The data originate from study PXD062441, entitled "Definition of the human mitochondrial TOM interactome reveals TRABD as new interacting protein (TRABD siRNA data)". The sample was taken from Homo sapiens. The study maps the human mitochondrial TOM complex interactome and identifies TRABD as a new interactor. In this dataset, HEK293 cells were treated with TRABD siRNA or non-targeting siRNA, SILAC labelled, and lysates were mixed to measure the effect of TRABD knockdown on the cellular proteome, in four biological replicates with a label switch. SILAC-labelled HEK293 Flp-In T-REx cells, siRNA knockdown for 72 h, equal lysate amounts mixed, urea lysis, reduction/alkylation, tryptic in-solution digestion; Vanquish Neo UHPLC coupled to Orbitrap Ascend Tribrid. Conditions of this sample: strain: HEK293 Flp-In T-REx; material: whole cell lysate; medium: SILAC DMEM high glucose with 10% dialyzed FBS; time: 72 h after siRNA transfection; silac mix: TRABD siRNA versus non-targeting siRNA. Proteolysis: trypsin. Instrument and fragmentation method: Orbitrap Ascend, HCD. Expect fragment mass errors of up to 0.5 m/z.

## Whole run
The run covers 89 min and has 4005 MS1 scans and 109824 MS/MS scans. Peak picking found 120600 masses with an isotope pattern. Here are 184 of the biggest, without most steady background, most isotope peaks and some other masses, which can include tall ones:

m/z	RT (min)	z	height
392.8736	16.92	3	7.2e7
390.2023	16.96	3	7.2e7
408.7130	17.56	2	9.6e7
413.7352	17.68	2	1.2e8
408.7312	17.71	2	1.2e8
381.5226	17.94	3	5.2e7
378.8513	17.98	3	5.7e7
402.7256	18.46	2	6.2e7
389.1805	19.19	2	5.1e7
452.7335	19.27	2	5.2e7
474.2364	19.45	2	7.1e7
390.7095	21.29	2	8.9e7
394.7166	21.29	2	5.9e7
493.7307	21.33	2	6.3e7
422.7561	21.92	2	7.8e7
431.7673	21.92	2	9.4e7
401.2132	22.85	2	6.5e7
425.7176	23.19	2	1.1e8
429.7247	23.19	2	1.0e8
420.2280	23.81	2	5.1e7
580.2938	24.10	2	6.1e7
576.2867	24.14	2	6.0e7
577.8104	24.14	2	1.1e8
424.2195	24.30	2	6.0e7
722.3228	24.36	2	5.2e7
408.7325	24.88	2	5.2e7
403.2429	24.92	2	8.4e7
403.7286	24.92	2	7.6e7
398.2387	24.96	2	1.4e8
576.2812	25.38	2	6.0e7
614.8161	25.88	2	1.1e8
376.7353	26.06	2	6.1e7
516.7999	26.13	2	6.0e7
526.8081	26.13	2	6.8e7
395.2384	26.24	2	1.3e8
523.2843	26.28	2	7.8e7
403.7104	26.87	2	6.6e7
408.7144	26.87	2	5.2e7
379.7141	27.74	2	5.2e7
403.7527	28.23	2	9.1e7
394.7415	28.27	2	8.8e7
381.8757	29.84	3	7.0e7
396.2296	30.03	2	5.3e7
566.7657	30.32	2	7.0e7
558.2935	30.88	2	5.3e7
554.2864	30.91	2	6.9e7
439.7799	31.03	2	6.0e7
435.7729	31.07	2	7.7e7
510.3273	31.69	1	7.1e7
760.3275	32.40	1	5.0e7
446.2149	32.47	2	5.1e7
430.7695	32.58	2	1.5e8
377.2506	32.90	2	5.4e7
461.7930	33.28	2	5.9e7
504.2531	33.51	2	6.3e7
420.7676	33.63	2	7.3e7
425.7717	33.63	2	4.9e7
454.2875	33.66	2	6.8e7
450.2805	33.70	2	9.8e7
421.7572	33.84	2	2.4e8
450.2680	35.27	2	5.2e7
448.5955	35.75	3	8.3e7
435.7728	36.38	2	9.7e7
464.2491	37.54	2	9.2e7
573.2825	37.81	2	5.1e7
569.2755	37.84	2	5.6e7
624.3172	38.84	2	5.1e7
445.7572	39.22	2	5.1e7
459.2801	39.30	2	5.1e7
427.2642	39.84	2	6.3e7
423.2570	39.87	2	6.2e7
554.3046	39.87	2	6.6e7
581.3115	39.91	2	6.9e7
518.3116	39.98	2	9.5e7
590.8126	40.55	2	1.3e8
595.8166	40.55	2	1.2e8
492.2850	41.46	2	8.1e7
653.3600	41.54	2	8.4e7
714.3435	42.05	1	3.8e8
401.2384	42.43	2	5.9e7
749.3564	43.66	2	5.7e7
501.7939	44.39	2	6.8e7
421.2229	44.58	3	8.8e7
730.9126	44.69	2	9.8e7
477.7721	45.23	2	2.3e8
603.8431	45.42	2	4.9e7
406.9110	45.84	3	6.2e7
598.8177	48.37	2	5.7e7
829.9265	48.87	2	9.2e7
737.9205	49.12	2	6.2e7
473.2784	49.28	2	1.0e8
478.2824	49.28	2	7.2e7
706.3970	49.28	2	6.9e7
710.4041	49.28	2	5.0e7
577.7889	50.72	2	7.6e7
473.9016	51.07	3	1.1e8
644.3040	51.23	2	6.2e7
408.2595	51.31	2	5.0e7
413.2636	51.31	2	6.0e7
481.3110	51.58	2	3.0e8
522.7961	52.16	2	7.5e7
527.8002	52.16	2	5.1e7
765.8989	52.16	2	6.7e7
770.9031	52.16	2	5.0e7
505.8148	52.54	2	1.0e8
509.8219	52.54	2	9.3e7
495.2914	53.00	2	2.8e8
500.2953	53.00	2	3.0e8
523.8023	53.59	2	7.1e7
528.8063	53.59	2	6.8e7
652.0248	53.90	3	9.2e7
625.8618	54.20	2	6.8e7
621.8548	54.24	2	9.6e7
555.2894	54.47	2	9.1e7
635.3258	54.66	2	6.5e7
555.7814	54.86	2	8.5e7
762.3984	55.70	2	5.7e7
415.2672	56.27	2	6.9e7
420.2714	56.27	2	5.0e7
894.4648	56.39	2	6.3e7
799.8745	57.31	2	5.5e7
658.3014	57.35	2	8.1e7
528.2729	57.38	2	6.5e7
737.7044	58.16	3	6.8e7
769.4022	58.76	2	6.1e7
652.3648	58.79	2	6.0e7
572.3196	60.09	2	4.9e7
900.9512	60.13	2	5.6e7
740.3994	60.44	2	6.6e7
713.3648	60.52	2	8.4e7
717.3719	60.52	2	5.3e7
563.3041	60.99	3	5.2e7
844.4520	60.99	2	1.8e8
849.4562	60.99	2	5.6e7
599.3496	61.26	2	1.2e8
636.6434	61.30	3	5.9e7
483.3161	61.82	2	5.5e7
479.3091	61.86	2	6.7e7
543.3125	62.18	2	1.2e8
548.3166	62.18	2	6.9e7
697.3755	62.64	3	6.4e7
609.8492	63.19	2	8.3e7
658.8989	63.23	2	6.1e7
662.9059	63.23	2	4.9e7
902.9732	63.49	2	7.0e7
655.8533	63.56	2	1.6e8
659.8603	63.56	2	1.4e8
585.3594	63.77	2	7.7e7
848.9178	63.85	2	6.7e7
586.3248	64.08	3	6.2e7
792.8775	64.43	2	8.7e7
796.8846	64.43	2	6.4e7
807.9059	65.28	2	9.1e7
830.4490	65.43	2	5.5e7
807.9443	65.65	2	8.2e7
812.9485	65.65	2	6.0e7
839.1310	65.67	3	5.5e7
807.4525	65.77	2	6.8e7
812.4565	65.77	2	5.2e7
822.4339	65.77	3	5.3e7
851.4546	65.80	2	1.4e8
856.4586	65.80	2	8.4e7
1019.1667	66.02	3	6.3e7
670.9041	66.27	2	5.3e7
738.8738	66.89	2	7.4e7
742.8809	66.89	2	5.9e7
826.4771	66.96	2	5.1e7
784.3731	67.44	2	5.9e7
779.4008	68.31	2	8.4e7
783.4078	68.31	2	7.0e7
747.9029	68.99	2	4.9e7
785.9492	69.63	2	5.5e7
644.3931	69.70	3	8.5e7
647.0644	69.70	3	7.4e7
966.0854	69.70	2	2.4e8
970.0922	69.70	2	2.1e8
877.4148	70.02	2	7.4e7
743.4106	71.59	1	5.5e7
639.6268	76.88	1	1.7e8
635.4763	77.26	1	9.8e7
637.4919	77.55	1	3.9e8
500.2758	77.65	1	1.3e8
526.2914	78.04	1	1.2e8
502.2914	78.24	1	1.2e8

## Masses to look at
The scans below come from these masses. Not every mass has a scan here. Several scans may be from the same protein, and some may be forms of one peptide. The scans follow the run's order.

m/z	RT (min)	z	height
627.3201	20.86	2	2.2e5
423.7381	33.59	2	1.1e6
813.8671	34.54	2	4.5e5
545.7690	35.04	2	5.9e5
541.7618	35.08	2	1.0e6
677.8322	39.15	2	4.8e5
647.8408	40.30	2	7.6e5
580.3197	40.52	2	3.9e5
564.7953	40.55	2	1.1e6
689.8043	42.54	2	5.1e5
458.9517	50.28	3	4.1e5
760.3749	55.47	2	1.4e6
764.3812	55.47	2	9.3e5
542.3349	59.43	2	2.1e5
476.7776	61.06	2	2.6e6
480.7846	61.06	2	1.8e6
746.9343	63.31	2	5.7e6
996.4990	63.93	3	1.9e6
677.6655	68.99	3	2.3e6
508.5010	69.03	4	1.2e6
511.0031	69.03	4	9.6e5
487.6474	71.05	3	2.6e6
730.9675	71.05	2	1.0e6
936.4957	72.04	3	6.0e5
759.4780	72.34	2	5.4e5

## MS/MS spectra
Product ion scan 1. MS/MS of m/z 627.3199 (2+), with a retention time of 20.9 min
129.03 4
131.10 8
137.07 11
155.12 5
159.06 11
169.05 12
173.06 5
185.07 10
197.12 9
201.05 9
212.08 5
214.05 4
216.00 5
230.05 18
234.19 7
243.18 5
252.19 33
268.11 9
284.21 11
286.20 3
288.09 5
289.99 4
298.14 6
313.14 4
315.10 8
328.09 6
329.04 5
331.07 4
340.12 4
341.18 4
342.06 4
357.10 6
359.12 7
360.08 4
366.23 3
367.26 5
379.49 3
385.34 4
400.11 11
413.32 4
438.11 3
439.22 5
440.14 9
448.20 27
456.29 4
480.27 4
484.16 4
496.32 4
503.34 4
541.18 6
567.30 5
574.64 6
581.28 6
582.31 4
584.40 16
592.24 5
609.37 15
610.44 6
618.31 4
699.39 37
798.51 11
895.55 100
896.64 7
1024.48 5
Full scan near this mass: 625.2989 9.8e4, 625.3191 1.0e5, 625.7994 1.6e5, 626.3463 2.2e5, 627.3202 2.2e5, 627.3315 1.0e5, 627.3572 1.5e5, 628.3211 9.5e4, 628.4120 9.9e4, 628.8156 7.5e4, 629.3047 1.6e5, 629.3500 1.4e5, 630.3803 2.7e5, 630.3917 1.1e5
Ranked matches:
1. SAAEPVASTPASR[Label:13C(6)15N(4)] (prob. 99%)
Peak annotations: 185.07 y1+ | 440.14 y4+ | 541.18 y5+ | 699.39 y7+ | 798.51 y8+ | 400.11 y8++ | 895.55 y9+ | 448.20 y9++ | 1024.48 y10+ | 159.06 b2+ | 230.05 b3+ | 359.12 b4+ | 456.29 b5+ | 212.08 b3-H2O+ | 438.11 b5-H2O+ | 131.10 a2+ | 331.07 a4+ | 896.64 y9+ isotope

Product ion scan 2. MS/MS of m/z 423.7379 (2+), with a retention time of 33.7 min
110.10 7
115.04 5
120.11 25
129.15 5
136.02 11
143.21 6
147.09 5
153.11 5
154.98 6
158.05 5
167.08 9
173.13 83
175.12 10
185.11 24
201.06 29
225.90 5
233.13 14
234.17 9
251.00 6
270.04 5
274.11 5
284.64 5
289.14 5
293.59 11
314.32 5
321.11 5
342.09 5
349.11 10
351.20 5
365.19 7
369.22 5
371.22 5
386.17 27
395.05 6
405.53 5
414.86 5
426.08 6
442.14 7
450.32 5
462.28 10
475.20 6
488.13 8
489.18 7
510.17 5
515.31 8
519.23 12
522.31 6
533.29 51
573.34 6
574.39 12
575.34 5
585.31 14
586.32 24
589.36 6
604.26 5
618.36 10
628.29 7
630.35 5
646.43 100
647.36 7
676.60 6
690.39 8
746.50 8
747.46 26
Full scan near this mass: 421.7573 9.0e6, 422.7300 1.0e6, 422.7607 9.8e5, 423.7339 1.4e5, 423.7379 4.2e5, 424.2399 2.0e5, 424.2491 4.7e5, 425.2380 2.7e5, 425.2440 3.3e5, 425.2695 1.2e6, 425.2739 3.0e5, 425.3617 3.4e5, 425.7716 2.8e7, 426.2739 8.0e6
Ranked matches:
1. SILFSNR[Label:13C(6)15N(4)] (prob. 95%)
Peak annotations: 185.11 y1+ | 386.17 y3+ | 533.29 y4+ | 646.43 y5+ | 201.06 b2+ | 314.32 b3+ | 167.08 y1-H2O+ | 369.22 y3-NH3+ | 515.31 y4-H2O+ | 628.29 y5-H2O+ | 173.13 a2+ | 120.11 imm(F) | 647.36 y5+ isotope

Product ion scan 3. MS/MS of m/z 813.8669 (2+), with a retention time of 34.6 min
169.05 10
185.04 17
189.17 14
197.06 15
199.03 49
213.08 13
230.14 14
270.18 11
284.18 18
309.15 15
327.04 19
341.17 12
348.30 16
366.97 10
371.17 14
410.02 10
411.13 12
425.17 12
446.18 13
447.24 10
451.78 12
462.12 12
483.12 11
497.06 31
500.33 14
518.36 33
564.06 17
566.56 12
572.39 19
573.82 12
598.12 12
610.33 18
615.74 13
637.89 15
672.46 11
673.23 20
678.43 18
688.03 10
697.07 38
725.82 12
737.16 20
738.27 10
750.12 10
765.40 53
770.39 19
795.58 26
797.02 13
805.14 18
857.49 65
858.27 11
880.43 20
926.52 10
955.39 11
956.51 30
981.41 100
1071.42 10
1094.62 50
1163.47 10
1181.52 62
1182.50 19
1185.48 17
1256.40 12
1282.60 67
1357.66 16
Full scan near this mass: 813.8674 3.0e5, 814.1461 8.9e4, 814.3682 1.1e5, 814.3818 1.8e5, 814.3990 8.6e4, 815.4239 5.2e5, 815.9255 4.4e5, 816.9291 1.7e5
Ranked matches:
1. DTQTSITDSC[Carbamidomethyl]AVYR[Label:13C(6)15N(4)] (prob. 99%)
Peak annotations: 185.04 y1+ | 348.30 y2+ | 518.36 y4+ | 678.43 y5+ | 765.40 y6+ | 880.43 y7+ | 981.41 y8+ | 1094.62 y9+ | 1181.52 y10+ | 1282.60 y11+ | 446.18 b4+ | 500.33 y4-H2O+ | 697.07 y12-H2O++ | 199.03 b2-H2O+ | 1163.47 b11-NH3+ | 189.17 a2+ | 805.14 p-H2O++ | 1182.50 y10+ isotope

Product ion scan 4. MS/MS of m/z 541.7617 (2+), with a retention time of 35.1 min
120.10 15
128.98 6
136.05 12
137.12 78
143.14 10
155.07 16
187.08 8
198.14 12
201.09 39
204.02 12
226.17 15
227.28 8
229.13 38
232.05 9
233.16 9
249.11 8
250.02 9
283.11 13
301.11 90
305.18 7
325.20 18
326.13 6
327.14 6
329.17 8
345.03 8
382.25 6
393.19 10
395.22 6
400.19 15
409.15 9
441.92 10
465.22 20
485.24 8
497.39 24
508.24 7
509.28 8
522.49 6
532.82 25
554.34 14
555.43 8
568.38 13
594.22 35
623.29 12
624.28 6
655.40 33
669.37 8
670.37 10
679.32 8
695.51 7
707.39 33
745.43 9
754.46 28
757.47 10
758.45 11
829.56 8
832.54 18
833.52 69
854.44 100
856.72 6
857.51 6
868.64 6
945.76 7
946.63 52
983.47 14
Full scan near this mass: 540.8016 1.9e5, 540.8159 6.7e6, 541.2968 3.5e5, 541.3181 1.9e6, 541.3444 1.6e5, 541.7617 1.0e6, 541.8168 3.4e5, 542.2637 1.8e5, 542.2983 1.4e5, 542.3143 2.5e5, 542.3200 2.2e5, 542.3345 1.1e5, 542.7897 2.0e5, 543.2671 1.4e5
Ranked matches:
1. VEFLEC[Carbamidomethyl]SAK (prob. 99%)
Peak annotations: 305.18 y3+ | 465.22 y4+ | 233.16 y4++ | 594.22 y5+ | 707.39 y6+ | 854.44 y7+ | 983.47 y8+ | 229.13 b2+ | 201.09 a2+ | 532.82 p-H2O++ | 120.10 imm(F)

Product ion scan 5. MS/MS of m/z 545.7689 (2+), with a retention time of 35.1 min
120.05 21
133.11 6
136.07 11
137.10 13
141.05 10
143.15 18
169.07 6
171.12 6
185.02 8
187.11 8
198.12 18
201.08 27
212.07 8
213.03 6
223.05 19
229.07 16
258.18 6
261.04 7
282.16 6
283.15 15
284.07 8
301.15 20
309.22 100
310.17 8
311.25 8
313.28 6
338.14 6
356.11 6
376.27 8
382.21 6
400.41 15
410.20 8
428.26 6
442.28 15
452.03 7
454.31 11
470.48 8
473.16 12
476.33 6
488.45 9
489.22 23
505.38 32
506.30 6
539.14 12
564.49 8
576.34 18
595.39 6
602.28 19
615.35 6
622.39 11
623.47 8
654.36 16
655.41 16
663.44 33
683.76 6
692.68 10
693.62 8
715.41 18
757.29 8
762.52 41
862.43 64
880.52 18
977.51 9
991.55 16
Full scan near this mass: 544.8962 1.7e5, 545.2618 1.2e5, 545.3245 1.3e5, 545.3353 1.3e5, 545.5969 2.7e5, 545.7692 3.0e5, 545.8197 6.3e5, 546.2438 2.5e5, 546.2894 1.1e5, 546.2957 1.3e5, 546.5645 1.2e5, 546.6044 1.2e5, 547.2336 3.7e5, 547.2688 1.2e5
Compared with scan 4, the neutral mass is about 8.01 Da heavier. Recurring here: that scan's b2+. Shifted by that mass: scan 4's y3+ to 313.28, y4+ to 473.16, y5+ to 602.28, y6+ to 715.41, y7+ to 862.43.
Ranked matches:
1. VEFLEC[Carbamidomethyl]SAK[Label:13C(6)15N(2)] (prob. 99%)
Peak annotations: 313.28 y3+ | 473.16 y4+ | 602.28 y5+ | 715.41 y6+ | 862.43 y7+ | 991.55 y8+ | 229.07 b2+ | 376.27 b3+ | 489.22 b4+ | 137.10 y1-H2O+ | 201.08 a2+ | 120.05 imm(F)

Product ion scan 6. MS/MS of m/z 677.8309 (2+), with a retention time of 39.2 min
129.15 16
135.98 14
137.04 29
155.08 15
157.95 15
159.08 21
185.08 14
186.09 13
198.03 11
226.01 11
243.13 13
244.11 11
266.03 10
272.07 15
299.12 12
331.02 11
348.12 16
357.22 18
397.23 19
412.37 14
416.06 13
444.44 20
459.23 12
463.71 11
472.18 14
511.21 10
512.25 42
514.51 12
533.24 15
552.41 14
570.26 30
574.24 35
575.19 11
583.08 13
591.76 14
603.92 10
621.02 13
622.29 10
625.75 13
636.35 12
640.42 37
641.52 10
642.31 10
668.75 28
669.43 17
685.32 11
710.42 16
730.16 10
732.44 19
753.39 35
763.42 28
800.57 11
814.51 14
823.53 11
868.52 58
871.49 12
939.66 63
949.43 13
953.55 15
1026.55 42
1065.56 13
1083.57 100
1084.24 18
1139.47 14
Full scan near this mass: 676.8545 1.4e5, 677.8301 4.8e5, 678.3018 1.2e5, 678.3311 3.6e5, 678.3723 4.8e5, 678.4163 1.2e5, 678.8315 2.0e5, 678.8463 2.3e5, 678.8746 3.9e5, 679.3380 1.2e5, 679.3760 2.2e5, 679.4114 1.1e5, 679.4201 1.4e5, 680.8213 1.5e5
Ranked matches:
1. GDVGSADIQDLEK[Label:13C(6)15N(2)] (prob. 99%)
Peak annotations: 397.23 y3+ | 512.25 y4+ | 640.42 y5+ | 753.39 y6+ | 868.52 y7+ | 939.66 y8+ | 1026.55 y9+ | 1083.57 y10+ | 272.07 b3+ | 416.06 b5+ | 137.04 y1-H2O+ | 622.29 y5-H2O+ | 1065.56 y10-H2O+ | 155.08 y1+ or b2-H2O+ | 668.75 p-H2O++ | 641.52 y5+ isotope

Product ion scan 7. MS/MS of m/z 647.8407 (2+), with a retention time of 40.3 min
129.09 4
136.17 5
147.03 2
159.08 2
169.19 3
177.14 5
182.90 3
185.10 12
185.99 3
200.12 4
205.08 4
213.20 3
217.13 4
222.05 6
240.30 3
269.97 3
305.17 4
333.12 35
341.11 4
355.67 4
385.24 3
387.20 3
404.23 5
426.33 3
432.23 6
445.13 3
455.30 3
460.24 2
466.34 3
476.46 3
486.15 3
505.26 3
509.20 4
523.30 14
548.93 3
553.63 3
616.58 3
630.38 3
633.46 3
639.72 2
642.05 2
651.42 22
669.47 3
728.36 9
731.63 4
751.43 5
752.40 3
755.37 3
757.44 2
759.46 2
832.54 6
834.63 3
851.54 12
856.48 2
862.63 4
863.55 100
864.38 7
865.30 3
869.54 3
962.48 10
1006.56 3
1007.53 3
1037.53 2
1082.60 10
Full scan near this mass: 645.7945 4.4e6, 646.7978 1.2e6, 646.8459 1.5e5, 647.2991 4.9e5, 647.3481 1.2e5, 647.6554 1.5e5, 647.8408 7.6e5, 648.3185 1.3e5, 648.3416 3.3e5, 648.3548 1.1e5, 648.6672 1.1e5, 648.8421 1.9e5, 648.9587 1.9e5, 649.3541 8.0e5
Ranked matches:
1. FGQVPDQPAGLR[Label:13C(6)15N(4)] (prob. 99%)
Peak annotations: 185.10 y1+ | 426.33 y4+ | 523.30 y5+ | 651.42 y6+ | 863.55 y8+ | 962.48 y9+ | 205.08 b2+ | 333.12 b3+ | 432.23 b4+ | 869.54 b8+ | 505.26 y5-H2O+ | 755.37 b7-NH3+ | 851.54 b8-H2O+ | 177.14 a2+ | 305.17 a3+ | 404.23 a4+ | 1082.60 a11+ | 864.38 y8+ isotope

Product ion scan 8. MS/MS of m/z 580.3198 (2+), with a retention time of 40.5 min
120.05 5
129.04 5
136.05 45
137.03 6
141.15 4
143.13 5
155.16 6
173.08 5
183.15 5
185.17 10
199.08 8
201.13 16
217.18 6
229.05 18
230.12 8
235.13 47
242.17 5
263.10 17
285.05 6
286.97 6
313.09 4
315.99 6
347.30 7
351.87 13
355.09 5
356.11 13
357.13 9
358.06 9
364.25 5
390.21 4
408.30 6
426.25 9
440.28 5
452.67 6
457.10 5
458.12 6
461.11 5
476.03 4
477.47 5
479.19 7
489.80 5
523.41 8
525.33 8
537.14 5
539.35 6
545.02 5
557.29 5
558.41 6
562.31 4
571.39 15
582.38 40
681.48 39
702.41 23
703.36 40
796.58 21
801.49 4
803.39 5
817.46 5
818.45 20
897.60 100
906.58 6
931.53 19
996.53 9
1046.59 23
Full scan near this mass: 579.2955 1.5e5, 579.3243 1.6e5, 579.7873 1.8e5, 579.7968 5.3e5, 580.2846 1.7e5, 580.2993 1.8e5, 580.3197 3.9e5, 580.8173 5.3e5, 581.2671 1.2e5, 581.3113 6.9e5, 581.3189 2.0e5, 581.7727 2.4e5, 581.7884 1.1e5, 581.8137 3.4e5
Ranked matches:
1. YVTDVGVLQR[Label:13C(6)15N(4)] (prob. 99%)
Peak annotations: 185.17 y1+ | 313.09 y2+ | 426.25 y3+ | 525.33 y4+ | 582.38 y5+ | 681.48 y6+ | 796.58 y7+ | 897.60 y8+ | 996.53 y9+ | 263.10 b2+ | 364.25 b3+ | 479.19 b4+ | 408.30 y3-H2O+ | 235.13 a2+ | 571.39 p-H2O++

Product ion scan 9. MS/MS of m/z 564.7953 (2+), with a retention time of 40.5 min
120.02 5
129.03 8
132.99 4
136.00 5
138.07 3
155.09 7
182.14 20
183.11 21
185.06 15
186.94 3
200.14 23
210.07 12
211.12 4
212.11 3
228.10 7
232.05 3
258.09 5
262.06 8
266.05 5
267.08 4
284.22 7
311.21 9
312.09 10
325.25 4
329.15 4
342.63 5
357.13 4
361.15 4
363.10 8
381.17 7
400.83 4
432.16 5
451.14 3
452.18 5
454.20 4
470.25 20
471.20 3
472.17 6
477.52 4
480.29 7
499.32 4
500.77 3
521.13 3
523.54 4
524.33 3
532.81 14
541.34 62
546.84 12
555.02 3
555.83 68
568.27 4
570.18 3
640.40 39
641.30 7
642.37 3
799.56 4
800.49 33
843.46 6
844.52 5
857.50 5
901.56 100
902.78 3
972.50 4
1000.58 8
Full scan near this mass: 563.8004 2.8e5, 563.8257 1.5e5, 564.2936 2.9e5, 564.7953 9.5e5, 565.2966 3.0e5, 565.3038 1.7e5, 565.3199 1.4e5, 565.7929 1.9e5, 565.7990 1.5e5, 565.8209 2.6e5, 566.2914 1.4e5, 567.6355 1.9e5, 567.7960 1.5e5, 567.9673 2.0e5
Ranked matches:
1. QVTC[Carbamidomethyl]VAWVR[Label:13C(6)15N(4)] (prob. 99%)
Peak annotations: 185.06 y1+ | 284.22 y2+ | 470.25 y3+ | 541.34 y4+ | 640.40 y5+ | 800.49 y6+ | 400.83 y6++ | 901.56 y7+ | 1000.58 y8+ | 500.77 y8++ | 228.10 b2+ | 329.15 b3+ | 210.07 b2-H2O+ | 311.21 b3-H2O+ | 312.09 b3-NH3+ | 472.17 b4-NH3+ | 200.14 a2+ | 555.83 p-H2O++

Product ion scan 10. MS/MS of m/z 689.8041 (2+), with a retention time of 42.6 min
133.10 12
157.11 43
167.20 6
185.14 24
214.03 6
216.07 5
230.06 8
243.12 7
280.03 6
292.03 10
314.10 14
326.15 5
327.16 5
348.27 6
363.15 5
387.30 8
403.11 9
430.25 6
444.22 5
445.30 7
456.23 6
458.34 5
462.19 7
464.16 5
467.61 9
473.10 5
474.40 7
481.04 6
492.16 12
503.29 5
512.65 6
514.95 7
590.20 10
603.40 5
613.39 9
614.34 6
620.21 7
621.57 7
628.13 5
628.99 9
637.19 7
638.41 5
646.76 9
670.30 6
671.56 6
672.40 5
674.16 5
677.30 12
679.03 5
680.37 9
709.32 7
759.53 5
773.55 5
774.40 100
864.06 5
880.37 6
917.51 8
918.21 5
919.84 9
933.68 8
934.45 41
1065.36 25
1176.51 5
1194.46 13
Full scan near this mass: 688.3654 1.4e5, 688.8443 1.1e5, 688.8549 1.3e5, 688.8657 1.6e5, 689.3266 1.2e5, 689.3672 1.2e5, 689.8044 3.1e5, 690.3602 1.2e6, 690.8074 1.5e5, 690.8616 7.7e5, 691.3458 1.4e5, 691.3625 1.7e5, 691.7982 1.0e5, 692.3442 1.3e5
Ranked matches:
1. ALEMC[Carbamidomethyl]PSC[Carbamidomethyl]FQK[Label:13C(6)15N(2)] (prob. 99%)
Peak annotations: 430.25 y3+ | 590.20 y4+ | 677.30 y5+ | 774.40 y6+ | 934.45 y7+ | 467.61 y7++ | 1065.36 y8+ | 1194.46 y9+ | 185.14 b2+ | 314.10 b3+ | 445.30 b4+ | 1176.51 y9-H2O+ | 167.20 b2-H2O+ | 157.11 a2+

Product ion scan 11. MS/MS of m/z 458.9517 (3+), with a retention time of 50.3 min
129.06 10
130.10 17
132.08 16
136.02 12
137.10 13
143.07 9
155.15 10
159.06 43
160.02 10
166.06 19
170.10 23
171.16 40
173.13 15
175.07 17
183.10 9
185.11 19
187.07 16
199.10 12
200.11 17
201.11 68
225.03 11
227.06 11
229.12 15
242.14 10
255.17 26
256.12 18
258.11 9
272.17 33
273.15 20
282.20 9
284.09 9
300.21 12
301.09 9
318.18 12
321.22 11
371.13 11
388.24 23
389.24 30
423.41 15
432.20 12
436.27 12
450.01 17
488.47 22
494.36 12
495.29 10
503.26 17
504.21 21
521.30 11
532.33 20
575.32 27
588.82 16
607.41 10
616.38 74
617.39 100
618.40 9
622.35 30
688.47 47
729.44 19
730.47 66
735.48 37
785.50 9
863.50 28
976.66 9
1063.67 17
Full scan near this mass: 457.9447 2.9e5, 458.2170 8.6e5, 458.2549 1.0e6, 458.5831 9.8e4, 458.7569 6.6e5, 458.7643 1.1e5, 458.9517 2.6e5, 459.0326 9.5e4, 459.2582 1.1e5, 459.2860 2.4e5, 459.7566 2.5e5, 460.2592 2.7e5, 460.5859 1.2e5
Ranked matches:
1. VVISLQLTAEK[Label:13C(6)15N(2)]R[Label:13C(6)15N(4)] (prob. 99%)
Peak annotations: 185.11 y1+ | 321.22 y2+ | 521.30 y4+ | 622.35 y5+ | 735.48 y6+ | 863.50 y7+ | 976.66 y8+ | 1063.67 y9+ | 532.33 y9++ | 588.82 y10++ | 199.10 b2+ | 503.26 y4-H2O+ | 494.36 b5-H2O+ | 171.16 a2+ | 432.20 y7++ or y3-H2O+

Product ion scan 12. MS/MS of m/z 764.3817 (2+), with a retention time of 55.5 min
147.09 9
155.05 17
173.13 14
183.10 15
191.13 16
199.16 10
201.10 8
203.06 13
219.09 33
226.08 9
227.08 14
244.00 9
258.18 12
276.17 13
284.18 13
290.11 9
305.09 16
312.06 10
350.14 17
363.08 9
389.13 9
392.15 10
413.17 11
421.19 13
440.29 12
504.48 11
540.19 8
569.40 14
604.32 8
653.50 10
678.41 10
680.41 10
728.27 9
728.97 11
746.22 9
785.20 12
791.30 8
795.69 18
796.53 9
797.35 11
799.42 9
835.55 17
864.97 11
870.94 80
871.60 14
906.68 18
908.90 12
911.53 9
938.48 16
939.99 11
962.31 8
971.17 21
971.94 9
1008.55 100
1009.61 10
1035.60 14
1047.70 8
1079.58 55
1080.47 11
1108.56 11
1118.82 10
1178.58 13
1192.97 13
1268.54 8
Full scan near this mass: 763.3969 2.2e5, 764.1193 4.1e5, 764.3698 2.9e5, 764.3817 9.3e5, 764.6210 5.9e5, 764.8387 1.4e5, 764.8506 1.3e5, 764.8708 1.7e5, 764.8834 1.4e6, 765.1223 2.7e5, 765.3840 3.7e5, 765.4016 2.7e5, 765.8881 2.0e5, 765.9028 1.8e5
Ranked matches:
1. FAMVAPDVQIEDGK[Label:13C(6)15N(2)] (prob. 99%)
Peak annotations: 155.05 y1+ | 569.40 y5+ | 911.53 y8+ | 1008.55 y9+ | 1079.58 y10+ | 1178.58 y11+ | 219.09 b2+ | 350.14 b3+ | 201.10 b2-H2O+ | 191.13 a2+ | 421.19 a4+ | 1009.61 y9+ isotope | 1080.47 y10+ isotope

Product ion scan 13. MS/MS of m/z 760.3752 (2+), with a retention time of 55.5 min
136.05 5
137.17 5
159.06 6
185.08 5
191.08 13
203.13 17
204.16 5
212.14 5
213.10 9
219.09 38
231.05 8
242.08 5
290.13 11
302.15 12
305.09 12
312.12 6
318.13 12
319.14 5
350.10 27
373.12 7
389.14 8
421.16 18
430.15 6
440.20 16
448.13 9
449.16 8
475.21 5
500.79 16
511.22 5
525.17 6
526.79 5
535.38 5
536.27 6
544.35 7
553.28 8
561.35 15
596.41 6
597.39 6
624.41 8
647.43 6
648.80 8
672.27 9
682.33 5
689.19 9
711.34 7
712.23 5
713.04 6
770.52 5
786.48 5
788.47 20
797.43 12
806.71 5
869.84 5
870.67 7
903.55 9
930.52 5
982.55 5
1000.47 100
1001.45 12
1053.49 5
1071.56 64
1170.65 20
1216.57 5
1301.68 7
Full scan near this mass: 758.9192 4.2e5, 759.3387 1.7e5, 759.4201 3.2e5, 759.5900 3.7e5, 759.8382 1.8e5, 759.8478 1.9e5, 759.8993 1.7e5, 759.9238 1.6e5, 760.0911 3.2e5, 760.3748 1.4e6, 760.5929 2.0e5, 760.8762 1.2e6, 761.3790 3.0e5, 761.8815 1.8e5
Compared with scan 12, this peptide measures about 8.01 Da lighter. Recurring here: that scan's b2+ and b3+. Moved by the same mass: scan 12's y5+ to 561.35, y8+ to 903.55, y9+ to 1000.47, y10+ to 1071.56, y11+ to 1170.65.
Ranked matches:
1. FAMVAPDVQIEDGK (prob. 99%)
Peak annotations: 448.13 y4+ | 561.35 y5+ | 689.19 y6+ | 788.47 y7+ | 903.55 y8+ | 1000.47 y9+ | 500.79 y9++ | 1071.56 y10+ | 536.27 y10++ | 1170.65 y11+ | 1301.68 y12+ | 219.09 b2+ | 350.10 b3+ | 302.15 y3-NH3+ | 430.15 y4-H2O+ | 544.35 y5-NH3+ | 672.27 y6-NH3+ | 770.52 y7-H2O+ | 982.55 y9-H2O+ | 1053.49 y10-H2O+ | 191.08 a2+ | 421.16 a4+ | 1001.45 y9+ isotope

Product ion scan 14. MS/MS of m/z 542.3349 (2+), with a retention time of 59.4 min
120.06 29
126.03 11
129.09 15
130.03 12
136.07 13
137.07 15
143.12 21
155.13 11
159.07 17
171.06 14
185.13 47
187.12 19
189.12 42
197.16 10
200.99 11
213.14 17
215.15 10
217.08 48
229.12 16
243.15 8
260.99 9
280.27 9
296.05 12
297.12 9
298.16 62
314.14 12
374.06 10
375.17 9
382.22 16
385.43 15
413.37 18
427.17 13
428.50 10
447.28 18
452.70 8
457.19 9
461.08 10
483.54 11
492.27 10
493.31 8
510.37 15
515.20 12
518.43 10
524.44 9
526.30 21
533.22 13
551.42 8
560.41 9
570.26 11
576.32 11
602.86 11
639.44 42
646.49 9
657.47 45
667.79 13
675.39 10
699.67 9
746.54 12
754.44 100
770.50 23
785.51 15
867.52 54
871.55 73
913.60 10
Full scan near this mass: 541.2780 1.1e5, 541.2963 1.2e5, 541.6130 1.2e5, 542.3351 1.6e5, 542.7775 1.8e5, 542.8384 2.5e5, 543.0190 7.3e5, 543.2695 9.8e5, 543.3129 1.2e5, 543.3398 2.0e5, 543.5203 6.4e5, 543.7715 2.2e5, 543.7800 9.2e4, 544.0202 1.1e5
Ranked matches:
1. VLTLFQNIK[Label:13C(6)15N(2)] (prob. 99%)
Peak annotations: 155.13 y1+ | 382.22 y3+ | 510.37 y4+ | 657.47 y5+ | 770.50 y6+ | 871.55 y7+ | 213.14 b2+ | 314.14 b3+ | 185.13 a2+ | 120.06 imm(F)

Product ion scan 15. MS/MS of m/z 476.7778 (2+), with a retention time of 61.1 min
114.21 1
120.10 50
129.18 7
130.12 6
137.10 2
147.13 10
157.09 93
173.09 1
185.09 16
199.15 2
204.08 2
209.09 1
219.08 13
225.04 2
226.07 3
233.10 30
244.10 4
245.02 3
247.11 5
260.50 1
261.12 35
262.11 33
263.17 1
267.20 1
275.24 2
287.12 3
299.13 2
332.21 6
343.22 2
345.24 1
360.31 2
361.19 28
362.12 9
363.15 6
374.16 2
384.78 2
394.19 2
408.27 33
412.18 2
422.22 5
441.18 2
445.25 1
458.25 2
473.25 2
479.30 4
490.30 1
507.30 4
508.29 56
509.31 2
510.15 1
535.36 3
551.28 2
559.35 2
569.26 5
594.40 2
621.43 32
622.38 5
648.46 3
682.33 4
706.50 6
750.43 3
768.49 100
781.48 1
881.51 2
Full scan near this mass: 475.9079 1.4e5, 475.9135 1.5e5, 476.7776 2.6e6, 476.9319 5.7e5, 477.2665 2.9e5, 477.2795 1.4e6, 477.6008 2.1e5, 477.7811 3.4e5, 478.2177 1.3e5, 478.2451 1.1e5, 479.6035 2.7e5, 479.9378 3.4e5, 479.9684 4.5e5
Ranked matches:
1. AIFLFVDK (prob. 99%)
Peak annotations: 147.13 y1+ | 361.19 y3+ | 508.29 y4+ | 621.43 y5+ | 768.49 y6+ | 881.51 y7+ | 185.09 b2+ | 332.21 b3+ | 445.25 b4+ | 129.18 y1-H2O+ | 244.10 y2-H2O+ | 343.22 y3-H2O+ | 750.43 y6-H2O+ | 157.09 a2+ | 120.10 imm(F) | 362.12 y3+ isotope | 509.31 y4+ isotope | 622.38 y5+ isotope

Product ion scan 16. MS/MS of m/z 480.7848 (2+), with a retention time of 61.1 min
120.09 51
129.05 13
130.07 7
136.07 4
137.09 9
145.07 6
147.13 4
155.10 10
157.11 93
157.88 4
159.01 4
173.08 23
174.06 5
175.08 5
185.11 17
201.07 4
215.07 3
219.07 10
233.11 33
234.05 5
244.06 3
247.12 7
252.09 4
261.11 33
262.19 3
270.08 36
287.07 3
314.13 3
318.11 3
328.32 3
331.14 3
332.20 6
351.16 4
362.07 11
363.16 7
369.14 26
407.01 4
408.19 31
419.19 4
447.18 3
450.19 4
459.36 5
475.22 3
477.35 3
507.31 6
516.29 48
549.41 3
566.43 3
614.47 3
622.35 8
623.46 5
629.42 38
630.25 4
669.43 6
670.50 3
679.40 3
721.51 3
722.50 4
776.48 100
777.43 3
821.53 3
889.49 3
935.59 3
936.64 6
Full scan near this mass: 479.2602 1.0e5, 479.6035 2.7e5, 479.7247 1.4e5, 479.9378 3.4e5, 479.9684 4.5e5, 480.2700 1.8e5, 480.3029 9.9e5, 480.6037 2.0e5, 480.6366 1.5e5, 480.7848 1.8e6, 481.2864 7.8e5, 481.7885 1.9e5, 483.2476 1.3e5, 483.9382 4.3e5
Relative to scan 15, this peptide measures about 8.01 Da heavier. Shared peaks include scan 15's b2+ and b3+. Moved by the same mass: that scan's y1+ to 155.10, y3+ to 369.14, y4+ to 516.29, y5+ to 629.42, y6+ to 776.48.
Ranked matches:
1. AIFLFVDK[Label:13C(6)15N(2)] (prob. 99%)
Peak annotations: 155.10 y1+ | 270.08 y2+ | 369.14 y3+ | 516.29 y4+ | 629.42 y5+ | 776.48 y6+ | 889.49 y7+ | 185.11 b2+ | 332.20 b3+ | 137.09 y1-H2O+ | 252.09 y2-H2O+ | 351.16 y3-H2O+ | 314.13 b3-H2O+ | 157.11 a2+ | 120.09 imm(F) | 630.25 y5+ isotope | 777.43 y6+ isotope

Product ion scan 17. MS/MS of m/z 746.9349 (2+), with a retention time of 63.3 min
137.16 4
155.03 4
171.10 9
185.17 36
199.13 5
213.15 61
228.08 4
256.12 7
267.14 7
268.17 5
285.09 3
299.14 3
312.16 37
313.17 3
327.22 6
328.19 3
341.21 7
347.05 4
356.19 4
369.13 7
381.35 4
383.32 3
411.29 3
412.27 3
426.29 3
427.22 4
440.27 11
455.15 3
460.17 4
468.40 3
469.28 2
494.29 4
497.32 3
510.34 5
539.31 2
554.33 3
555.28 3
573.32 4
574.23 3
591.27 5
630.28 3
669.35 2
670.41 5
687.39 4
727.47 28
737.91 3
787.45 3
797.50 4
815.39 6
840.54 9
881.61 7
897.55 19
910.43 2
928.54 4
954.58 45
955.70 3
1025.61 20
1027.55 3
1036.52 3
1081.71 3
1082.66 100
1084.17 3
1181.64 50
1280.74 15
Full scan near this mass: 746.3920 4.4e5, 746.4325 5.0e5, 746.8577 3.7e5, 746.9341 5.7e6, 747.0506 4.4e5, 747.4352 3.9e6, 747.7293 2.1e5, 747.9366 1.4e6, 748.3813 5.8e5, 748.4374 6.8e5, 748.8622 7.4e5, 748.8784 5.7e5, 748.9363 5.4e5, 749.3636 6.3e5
Ranked matches:
1. VLVVGAGGIGC[Carbamidomethyl]ELLK[Label:13C(6)15N(2)] (prob. 99%)
Peak annotations: 155.03 y1+ | 381.35 y3+ | 510.34 y4+ | 670.41 y5+ | 727.47 y6+ | 840.54 y7+ | 897.55 y8+ | 954.58 y9+ | 1025.61 y10+ | 1082.66 y11+ | 1181.64 y12+ | 1280.74 y13+ | 213.15 b2+ | 312.16 b3+ | 411.29 b4+ | 468.40 b5+ | 539.31 b6+ | 137.16 y1-H2O+ | 185.17 a2+ | 383.32 a4+ | 440.27 a5+ or y8-H2O++ | 955.70 y9+ isotope

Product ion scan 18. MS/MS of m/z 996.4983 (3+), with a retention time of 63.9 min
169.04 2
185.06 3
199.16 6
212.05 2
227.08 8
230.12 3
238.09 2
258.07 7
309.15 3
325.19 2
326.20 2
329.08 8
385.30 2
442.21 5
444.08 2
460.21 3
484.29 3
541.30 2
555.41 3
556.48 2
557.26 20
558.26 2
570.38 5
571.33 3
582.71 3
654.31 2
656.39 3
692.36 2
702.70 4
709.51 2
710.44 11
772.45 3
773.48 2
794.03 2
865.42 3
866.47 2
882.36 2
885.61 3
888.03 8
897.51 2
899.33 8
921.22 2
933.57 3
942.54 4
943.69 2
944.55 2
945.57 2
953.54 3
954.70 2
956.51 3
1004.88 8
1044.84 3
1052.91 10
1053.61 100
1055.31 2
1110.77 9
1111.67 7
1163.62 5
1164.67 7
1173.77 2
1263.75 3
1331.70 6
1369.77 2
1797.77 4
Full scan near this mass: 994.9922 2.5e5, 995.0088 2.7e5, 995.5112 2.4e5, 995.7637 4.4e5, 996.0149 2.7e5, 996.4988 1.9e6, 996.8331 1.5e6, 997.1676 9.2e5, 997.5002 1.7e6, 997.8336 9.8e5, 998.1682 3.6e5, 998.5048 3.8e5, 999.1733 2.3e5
Ranked matches:
1. LLVPC[Carbamidomethyl]ALDPPNPNC[Carbamidomethyl]YVC[Carbamidomethyl]ASK[Label:13C(6)15N(2)]PEVTVR[Label:13C(6)15N(4)] (prob. 99%)
Peak annotations: 185.06 y1+ | 385.30 y3+ | 484.29 y4+ | 710.44 y6+ | 933.57 y8+ | 1164.67 y10+ | 1263.75 y11+ | 794.03 y13++ | 1797.77 y15+ | 899.33 y15++ | 956.51 y16++ | 1053.61 y18++ | 1110.77 y19++ | 1331.70 y23++ | 888.03 y23+++ | 227.08 b2+ | 326.20 b3+ | 654.31 b6+ | 1173.77 b11-NH3+ | 772.45 b14-H2O++ | 199.16 a2+ | 555.41 a5+

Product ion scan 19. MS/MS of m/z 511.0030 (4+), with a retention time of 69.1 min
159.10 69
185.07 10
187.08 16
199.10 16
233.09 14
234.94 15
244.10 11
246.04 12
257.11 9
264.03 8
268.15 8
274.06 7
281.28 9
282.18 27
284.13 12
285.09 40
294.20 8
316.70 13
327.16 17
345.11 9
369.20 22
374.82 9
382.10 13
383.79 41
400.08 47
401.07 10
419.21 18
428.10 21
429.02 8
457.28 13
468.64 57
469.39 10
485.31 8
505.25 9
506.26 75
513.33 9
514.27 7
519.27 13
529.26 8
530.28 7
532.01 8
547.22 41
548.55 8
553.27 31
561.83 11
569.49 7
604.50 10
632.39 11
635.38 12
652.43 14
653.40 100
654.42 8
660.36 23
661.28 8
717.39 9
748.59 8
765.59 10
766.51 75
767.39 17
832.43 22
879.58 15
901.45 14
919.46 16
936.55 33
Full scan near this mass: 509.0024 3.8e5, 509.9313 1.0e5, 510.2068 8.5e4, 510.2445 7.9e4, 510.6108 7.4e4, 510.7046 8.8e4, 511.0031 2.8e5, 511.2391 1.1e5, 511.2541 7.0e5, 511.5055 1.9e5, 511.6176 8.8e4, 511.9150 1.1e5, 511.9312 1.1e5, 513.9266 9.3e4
Ranked matches:
1. FHDFLGDSWGILFSHPR[Label:13C(6)15N(4)] (prob. 99%)
Peak annotations: 185.07 y1+ | 282.18 y2+ | 419.21 y3+ | 506.26 y4+ | 653.40 y5+ | 327.16 y5++ | 766.51 y6+ | 383.79 y6++ | 879.58 y7+ | 936.55 y8+ | 468.64 y8++ | 561.83 y9++ | 285.09 b2+ | 400.08 b3+ | 547.22 b4+ | 274.06 b4++ | 660.36 b5+ | 717.39 b6+ | 832.43 b7+ | 919.46 b8+ | 553.27 b9++ | 635.38 y5-H2O+ | 529.26 b4-H2O+ | 257.11 a2+ | 519.27 a4+ | 159.10 imm(W) | 401.07 b3+ isotope | 654.42 y5+ isotope | 661.28 b5+ isotope | 767.39 y6+ isotope

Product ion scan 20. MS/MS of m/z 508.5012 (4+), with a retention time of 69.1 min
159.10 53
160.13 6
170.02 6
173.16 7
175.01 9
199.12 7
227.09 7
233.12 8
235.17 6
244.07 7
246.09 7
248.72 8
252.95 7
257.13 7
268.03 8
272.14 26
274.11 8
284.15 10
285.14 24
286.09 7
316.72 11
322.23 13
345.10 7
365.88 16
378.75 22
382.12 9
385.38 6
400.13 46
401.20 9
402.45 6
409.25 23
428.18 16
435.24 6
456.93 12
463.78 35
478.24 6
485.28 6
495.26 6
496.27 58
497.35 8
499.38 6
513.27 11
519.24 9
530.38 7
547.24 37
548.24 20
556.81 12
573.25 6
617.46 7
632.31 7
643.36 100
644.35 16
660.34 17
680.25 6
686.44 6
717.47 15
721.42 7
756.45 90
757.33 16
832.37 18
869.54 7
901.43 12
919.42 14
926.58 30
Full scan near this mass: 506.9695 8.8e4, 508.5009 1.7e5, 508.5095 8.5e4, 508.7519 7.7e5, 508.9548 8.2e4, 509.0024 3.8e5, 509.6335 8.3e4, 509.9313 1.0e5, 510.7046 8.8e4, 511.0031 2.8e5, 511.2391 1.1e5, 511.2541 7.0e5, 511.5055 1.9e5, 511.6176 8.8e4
Compared with scan 19, the neutral mass is about 10.01 Da lighter. Shared peaks include scan 19's b2+, b3+, b4+, b4++, b5+, b6+, b7+ and b8+. Moved by the same mass: scan 19's y1+ to 175.01, y2+ to 272.14, y3+ to 409.25, y4+ to 496.27, y5+ to 643.36.
Ranked matches:
1. FHDFLGDSWGILFSHPR (prob. 99%)
Peak annotations: 175.01 y1+ | 272.14 y2+ | 409.25 y3+ | 496.27 y4+ | 248.72 y4++ | 643.36 y5+ | 322.23 y5++ | 756.45 y6+ | 378.75 y6++ | 869.54 y7+ | 435.24 y7++ | 926.58 y8+ | 463.78 y8++ | 556.81 y9++ | 285.14 b2+ | 400.13 b3+ | 547.24 b4+ | 274.11 b4++ | 660.34 b5+ | 717.47 b6+ | 832.37 b7+ | 919.42 b8+ | 478.24 y4-H2O+ | 382.12 b3-H2O+ | 901.43 b8-H2O+ | 257.13 a2+ | 519.24 a4+ | 632.31 a5+ | 159.10 imm(W) | 401.20 b3+ isotope | 497.35 y4+ isotope | 644.35 y5+ isotope | 757.33 y6+ isotope

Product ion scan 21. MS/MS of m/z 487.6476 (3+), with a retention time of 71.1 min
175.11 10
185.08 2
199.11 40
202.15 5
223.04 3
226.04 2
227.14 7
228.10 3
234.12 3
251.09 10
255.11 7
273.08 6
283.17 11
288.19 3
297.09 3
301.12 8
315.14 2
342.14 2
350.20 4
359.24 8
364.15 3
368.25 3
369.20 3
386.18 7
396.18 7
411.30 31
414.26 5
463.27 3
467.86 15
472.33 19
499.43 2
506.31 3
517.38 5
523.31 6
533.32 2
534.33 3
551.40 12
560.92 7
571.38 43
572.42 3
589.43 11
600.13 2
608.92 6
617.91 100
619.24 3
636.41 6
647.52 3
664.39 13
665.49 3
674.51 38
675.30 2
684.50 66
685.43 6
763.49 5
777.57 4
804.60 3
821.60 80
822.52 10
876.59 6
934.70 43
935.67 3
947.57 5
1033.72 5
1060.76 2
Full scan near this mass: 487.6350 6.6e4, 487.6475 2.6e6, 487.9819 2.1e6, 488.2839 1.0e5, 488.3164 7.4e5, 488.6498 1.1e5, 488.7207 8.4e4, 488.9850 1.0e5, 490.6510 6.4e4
Ranked matches:
1. ILGGSVLHLVLALR (prob. 99%)
Peak annotations: 175.11 y1+ | 288.19 y2+ | 359.24 y3+ | 472.33 y4+ | 571.38 y5+ | 684.50 y6+ | 821.60 y7+ | 411.30 y7++ | 934.70 y8+ | 467.86 y8++ | 1033.72 y9+ | 517.38 y9++ | 560.92 y10++ | 589.43 y11++ | 617.91 y12++ | 674.51 y13++ | 227.14 b2+ | 777.57 b8+ | 199.11 a2+ | 572.42 y5+ isotope | 685.43 y6+ isotope | 822.52 y7+ isotope | 935.67 y8+ isotope

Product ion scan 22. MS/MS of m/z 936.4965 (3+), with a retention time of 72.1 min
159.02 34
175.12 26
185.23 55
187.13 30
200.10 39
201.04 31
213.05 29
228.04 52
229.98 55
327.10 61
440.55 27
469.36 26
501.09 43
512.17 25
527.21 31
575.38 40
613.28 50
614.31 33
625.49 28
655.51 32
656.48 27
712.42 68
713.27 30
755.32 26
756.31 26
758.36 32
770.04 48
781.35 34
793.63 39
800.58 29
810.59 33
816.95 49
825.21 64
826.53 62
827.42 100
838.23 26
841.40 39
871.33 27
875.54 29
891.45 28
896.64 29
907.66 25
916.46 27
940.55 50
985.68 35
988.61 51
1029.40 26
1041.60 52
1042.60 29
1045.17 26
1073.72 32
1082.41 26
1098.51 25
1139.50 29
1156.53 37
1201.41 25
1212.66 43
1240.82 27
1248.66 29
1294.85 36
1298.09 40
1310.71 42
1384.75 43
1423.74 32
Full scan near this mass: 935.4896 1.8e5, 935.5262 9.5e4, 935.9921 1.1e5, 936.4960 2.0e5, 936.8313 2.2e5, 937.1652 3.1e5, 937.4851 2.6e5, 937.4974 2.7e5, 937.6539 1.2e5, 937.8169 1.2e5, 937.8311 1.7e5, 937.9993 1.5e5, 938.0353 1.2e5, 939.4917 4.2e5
Ranked matches:
1. NLVLTGFSHIDLIDLDTIDVSNLNR[Label:13C(6)15N(4)] (prob. 99%)
Peak annotations: 185.23 y1+ | 613.28 y5+ | 712.42 y6+ | 827.42 y7+ | 940.55 y8+ | 1041.60 y9+ | 1156.53 y10+ | 1384.75 y12+ | 988.61 y17++ | 228.04 b2+ | 327.10 b3+ | 1310.71 b12+ | 1423.74 b13+ | 770.04 b14++ | 826.53 b15++ | 1098.51 b20++ | 1139.50 y10-NH3+ | 200.10 a2+ | 713.27 y6+ isotope | 1042.60 y9+ isotope

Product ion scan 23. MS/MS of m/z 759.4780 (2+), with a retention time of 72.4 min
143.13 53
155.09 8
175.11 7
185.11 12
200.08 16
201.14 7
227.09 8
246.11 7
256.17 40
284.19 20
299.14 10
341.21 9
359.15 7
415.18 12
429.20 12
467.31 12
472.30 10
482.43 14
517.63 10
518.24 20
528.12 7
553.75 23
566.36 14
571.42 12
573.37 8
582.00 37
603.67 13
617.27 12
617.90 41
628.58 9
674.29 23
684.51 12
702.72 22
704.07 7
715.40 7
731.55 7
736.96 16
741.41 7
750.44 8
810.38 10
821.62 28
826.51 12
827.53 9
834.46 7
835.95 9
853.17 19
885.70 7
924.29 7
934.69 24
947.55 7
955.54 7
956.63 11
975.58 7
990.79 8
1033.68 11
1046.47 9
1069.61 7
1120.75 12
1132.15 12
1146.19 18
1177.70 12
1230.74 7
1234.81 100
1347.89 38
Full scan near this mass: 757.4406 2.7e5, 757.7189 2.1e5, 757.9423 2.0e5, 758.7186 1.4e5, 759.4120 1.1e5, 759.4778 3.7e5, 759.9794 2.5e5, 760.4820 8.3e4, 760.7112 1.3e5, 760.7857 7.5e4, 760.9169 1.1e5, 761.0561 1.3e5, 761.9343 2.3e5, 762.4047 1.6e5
Relative to scan 21, the neutral mass is about 57.02 Da heavier. Recurring here: scan 21's y4+, y5+, y6+, y7+, y8+, y9+, y9++ and y12++. Moved by the same mass: scan 21's b2+ to 284.19, b8+ to 834.46.
Ranked matches:
1. [Carbamidomethyl]-ILGGSVLHLVLALR (prob. 75%)
2. something else (prob. 25%)
Peak annotations: 175.11 y1+ | 359.15 y3+ | 472.30 y4+ | 571.42 y5+ | 684.51 y6+ | 821.62 y7+ | 934.69 y8+ | 1033.68 y9+ | 517.63 y9++ | 1120.75 y10+ | 1177.70 y11+ | 1234.81 y12+ | 617.90 y12++ | 1347.89 y13+ | 284.19 b2+ | 341.21 b3+ | 834.46 b8+ | 947.55 b9+ | 1230.74 b12+ | 467.31 b5-H2O+ | 566.36 b6-H2O+ | 143.13 a1+ | 256.17 a2+ | 750.44 p-H2O++

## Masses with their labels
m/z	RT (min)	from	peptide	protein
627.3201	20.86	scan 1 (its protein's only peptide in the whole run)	SAAEPVASTPASR[Label:13C(6)15N(4)]	CSNK1E (rests on one peptide)
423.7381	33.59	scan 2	SILFSNR[Label:13C(6)15N(4)]	TTC1
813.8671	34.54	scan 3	DTQTSITDSC[Carbamidomethyl]AVYR[Label:13C(6)15N(4)]	SRPRB
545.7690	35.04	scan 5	VEFLEC[Carbamidomethyl]SAK[Label:13C(6)15N(2)]	SRPRB
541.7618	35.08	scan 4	VEFLEC[Carbamidomethyl]SAK	SRPRB
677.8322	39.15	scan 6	GDVGSADIQDLEK[Label:13C(6)15N(2)]	SRPRB
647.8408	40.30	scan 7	FGQVPDQPAGLR[Label:13C(6)15N(4)]	PREB
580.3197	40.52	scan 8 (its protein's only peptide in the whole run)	YVTDVGVLQR[Label:13C(6)15N(4)]	CDC45 (rests on one peptide)
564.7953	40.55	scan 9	QVTC[Carbamidomethyl]VAWVR[Label:13C(6)15N(4)]	PWP1
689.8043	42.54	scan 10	ALEMC[Carbamidomethyl]PSC[Carbamidomethyl]FQK[Label:13C(6)15N(2)]	TTC1
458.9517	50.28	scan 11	VVISLQLTAEK[Label:13C(6)15N(2)]R[Label:13C(6)15N(4)]	PRDX6
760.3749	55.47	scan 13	FAMVAPDVQIEDGK	UBA2
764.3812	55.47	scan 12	FAMVAPDVQIEDGK[Label:13C(6)15N(2)]	UBA2
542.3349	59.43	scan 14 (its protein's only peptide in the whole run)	VLTLFQNIK[Label:13C(6)15N(2)]	ARMC10 (rests on one peptide)
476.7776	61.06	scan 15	AIFLFVDK	GABARAPL2
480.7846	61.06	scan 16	AIFLFVDK[Label:13C(6)15N(2)]	GABARAPL2
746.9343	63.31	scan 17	VLVVGAGGIGC[Carbamidomethyl]ELLK[Label:13C(6)15N(2)]	UBA2
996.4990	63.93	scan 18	LLVPC[Carbamidomethyl]ALDPPNPNC[Carbamidomethyl]YVC[Carbamidomethyl]ASK[Label:13C(6)15N(2)]PEVTVR[Label:13C(6)15N(4)]	UBA2
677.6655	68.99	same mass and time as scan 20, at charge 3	FHDFLGDSWGILFSHPR	PRDX6
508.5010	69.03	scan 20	FHDFLGDSWGILFSHPR	PRDX6
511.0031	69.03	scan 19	FHDFLGDSWGILFSHPR[Label:13C(6)15N(4)]	PRDX6
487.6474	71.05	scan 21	ILGGSVLHLVLALR	NEDD8
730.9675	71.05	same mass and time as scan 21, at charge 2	ILGGSVLHLVLALR	NEDD8
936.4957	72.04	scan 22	NLVLTGFSHIDLIDLDTIDVSNLNR[Label:13C(6)15N(4)]	UBA2
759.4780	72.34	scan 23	[Carbamidomethyl]-ILGGSVLHLVLALR (uncertain)	NEDD8, if the peptide is right

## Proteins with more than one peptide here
- Scans 2 and 10: 2 peptides of Tetratricopeptide repeat protein 1 (TTC1, Q99614). These scans cover residues 142-152 and 155-161 of its 292 residues.
- Scans 3, 4, 5 and 6: 3 peptides of Signal recognition particle receptor subunit beta (SRPRB, Q9Y5M8). These scans cover residues 91-104, 241-249 and 253-265 of its 271 residues.
- Scans 11, 19 and 20: 2 peptides of Peroxiredoxin-6 (PRDX6, P30041). These scans cover residues 25-41 and 163-174 of its 224 residues.
- Scans 12, 13, 17, 18 and 22: 4 peptides of SUMO-activating enzyme subunit 2 (UBA2, Q9UBT2). These scans cover residues 20-59, 428-453 and 473-486 of its 640 residues.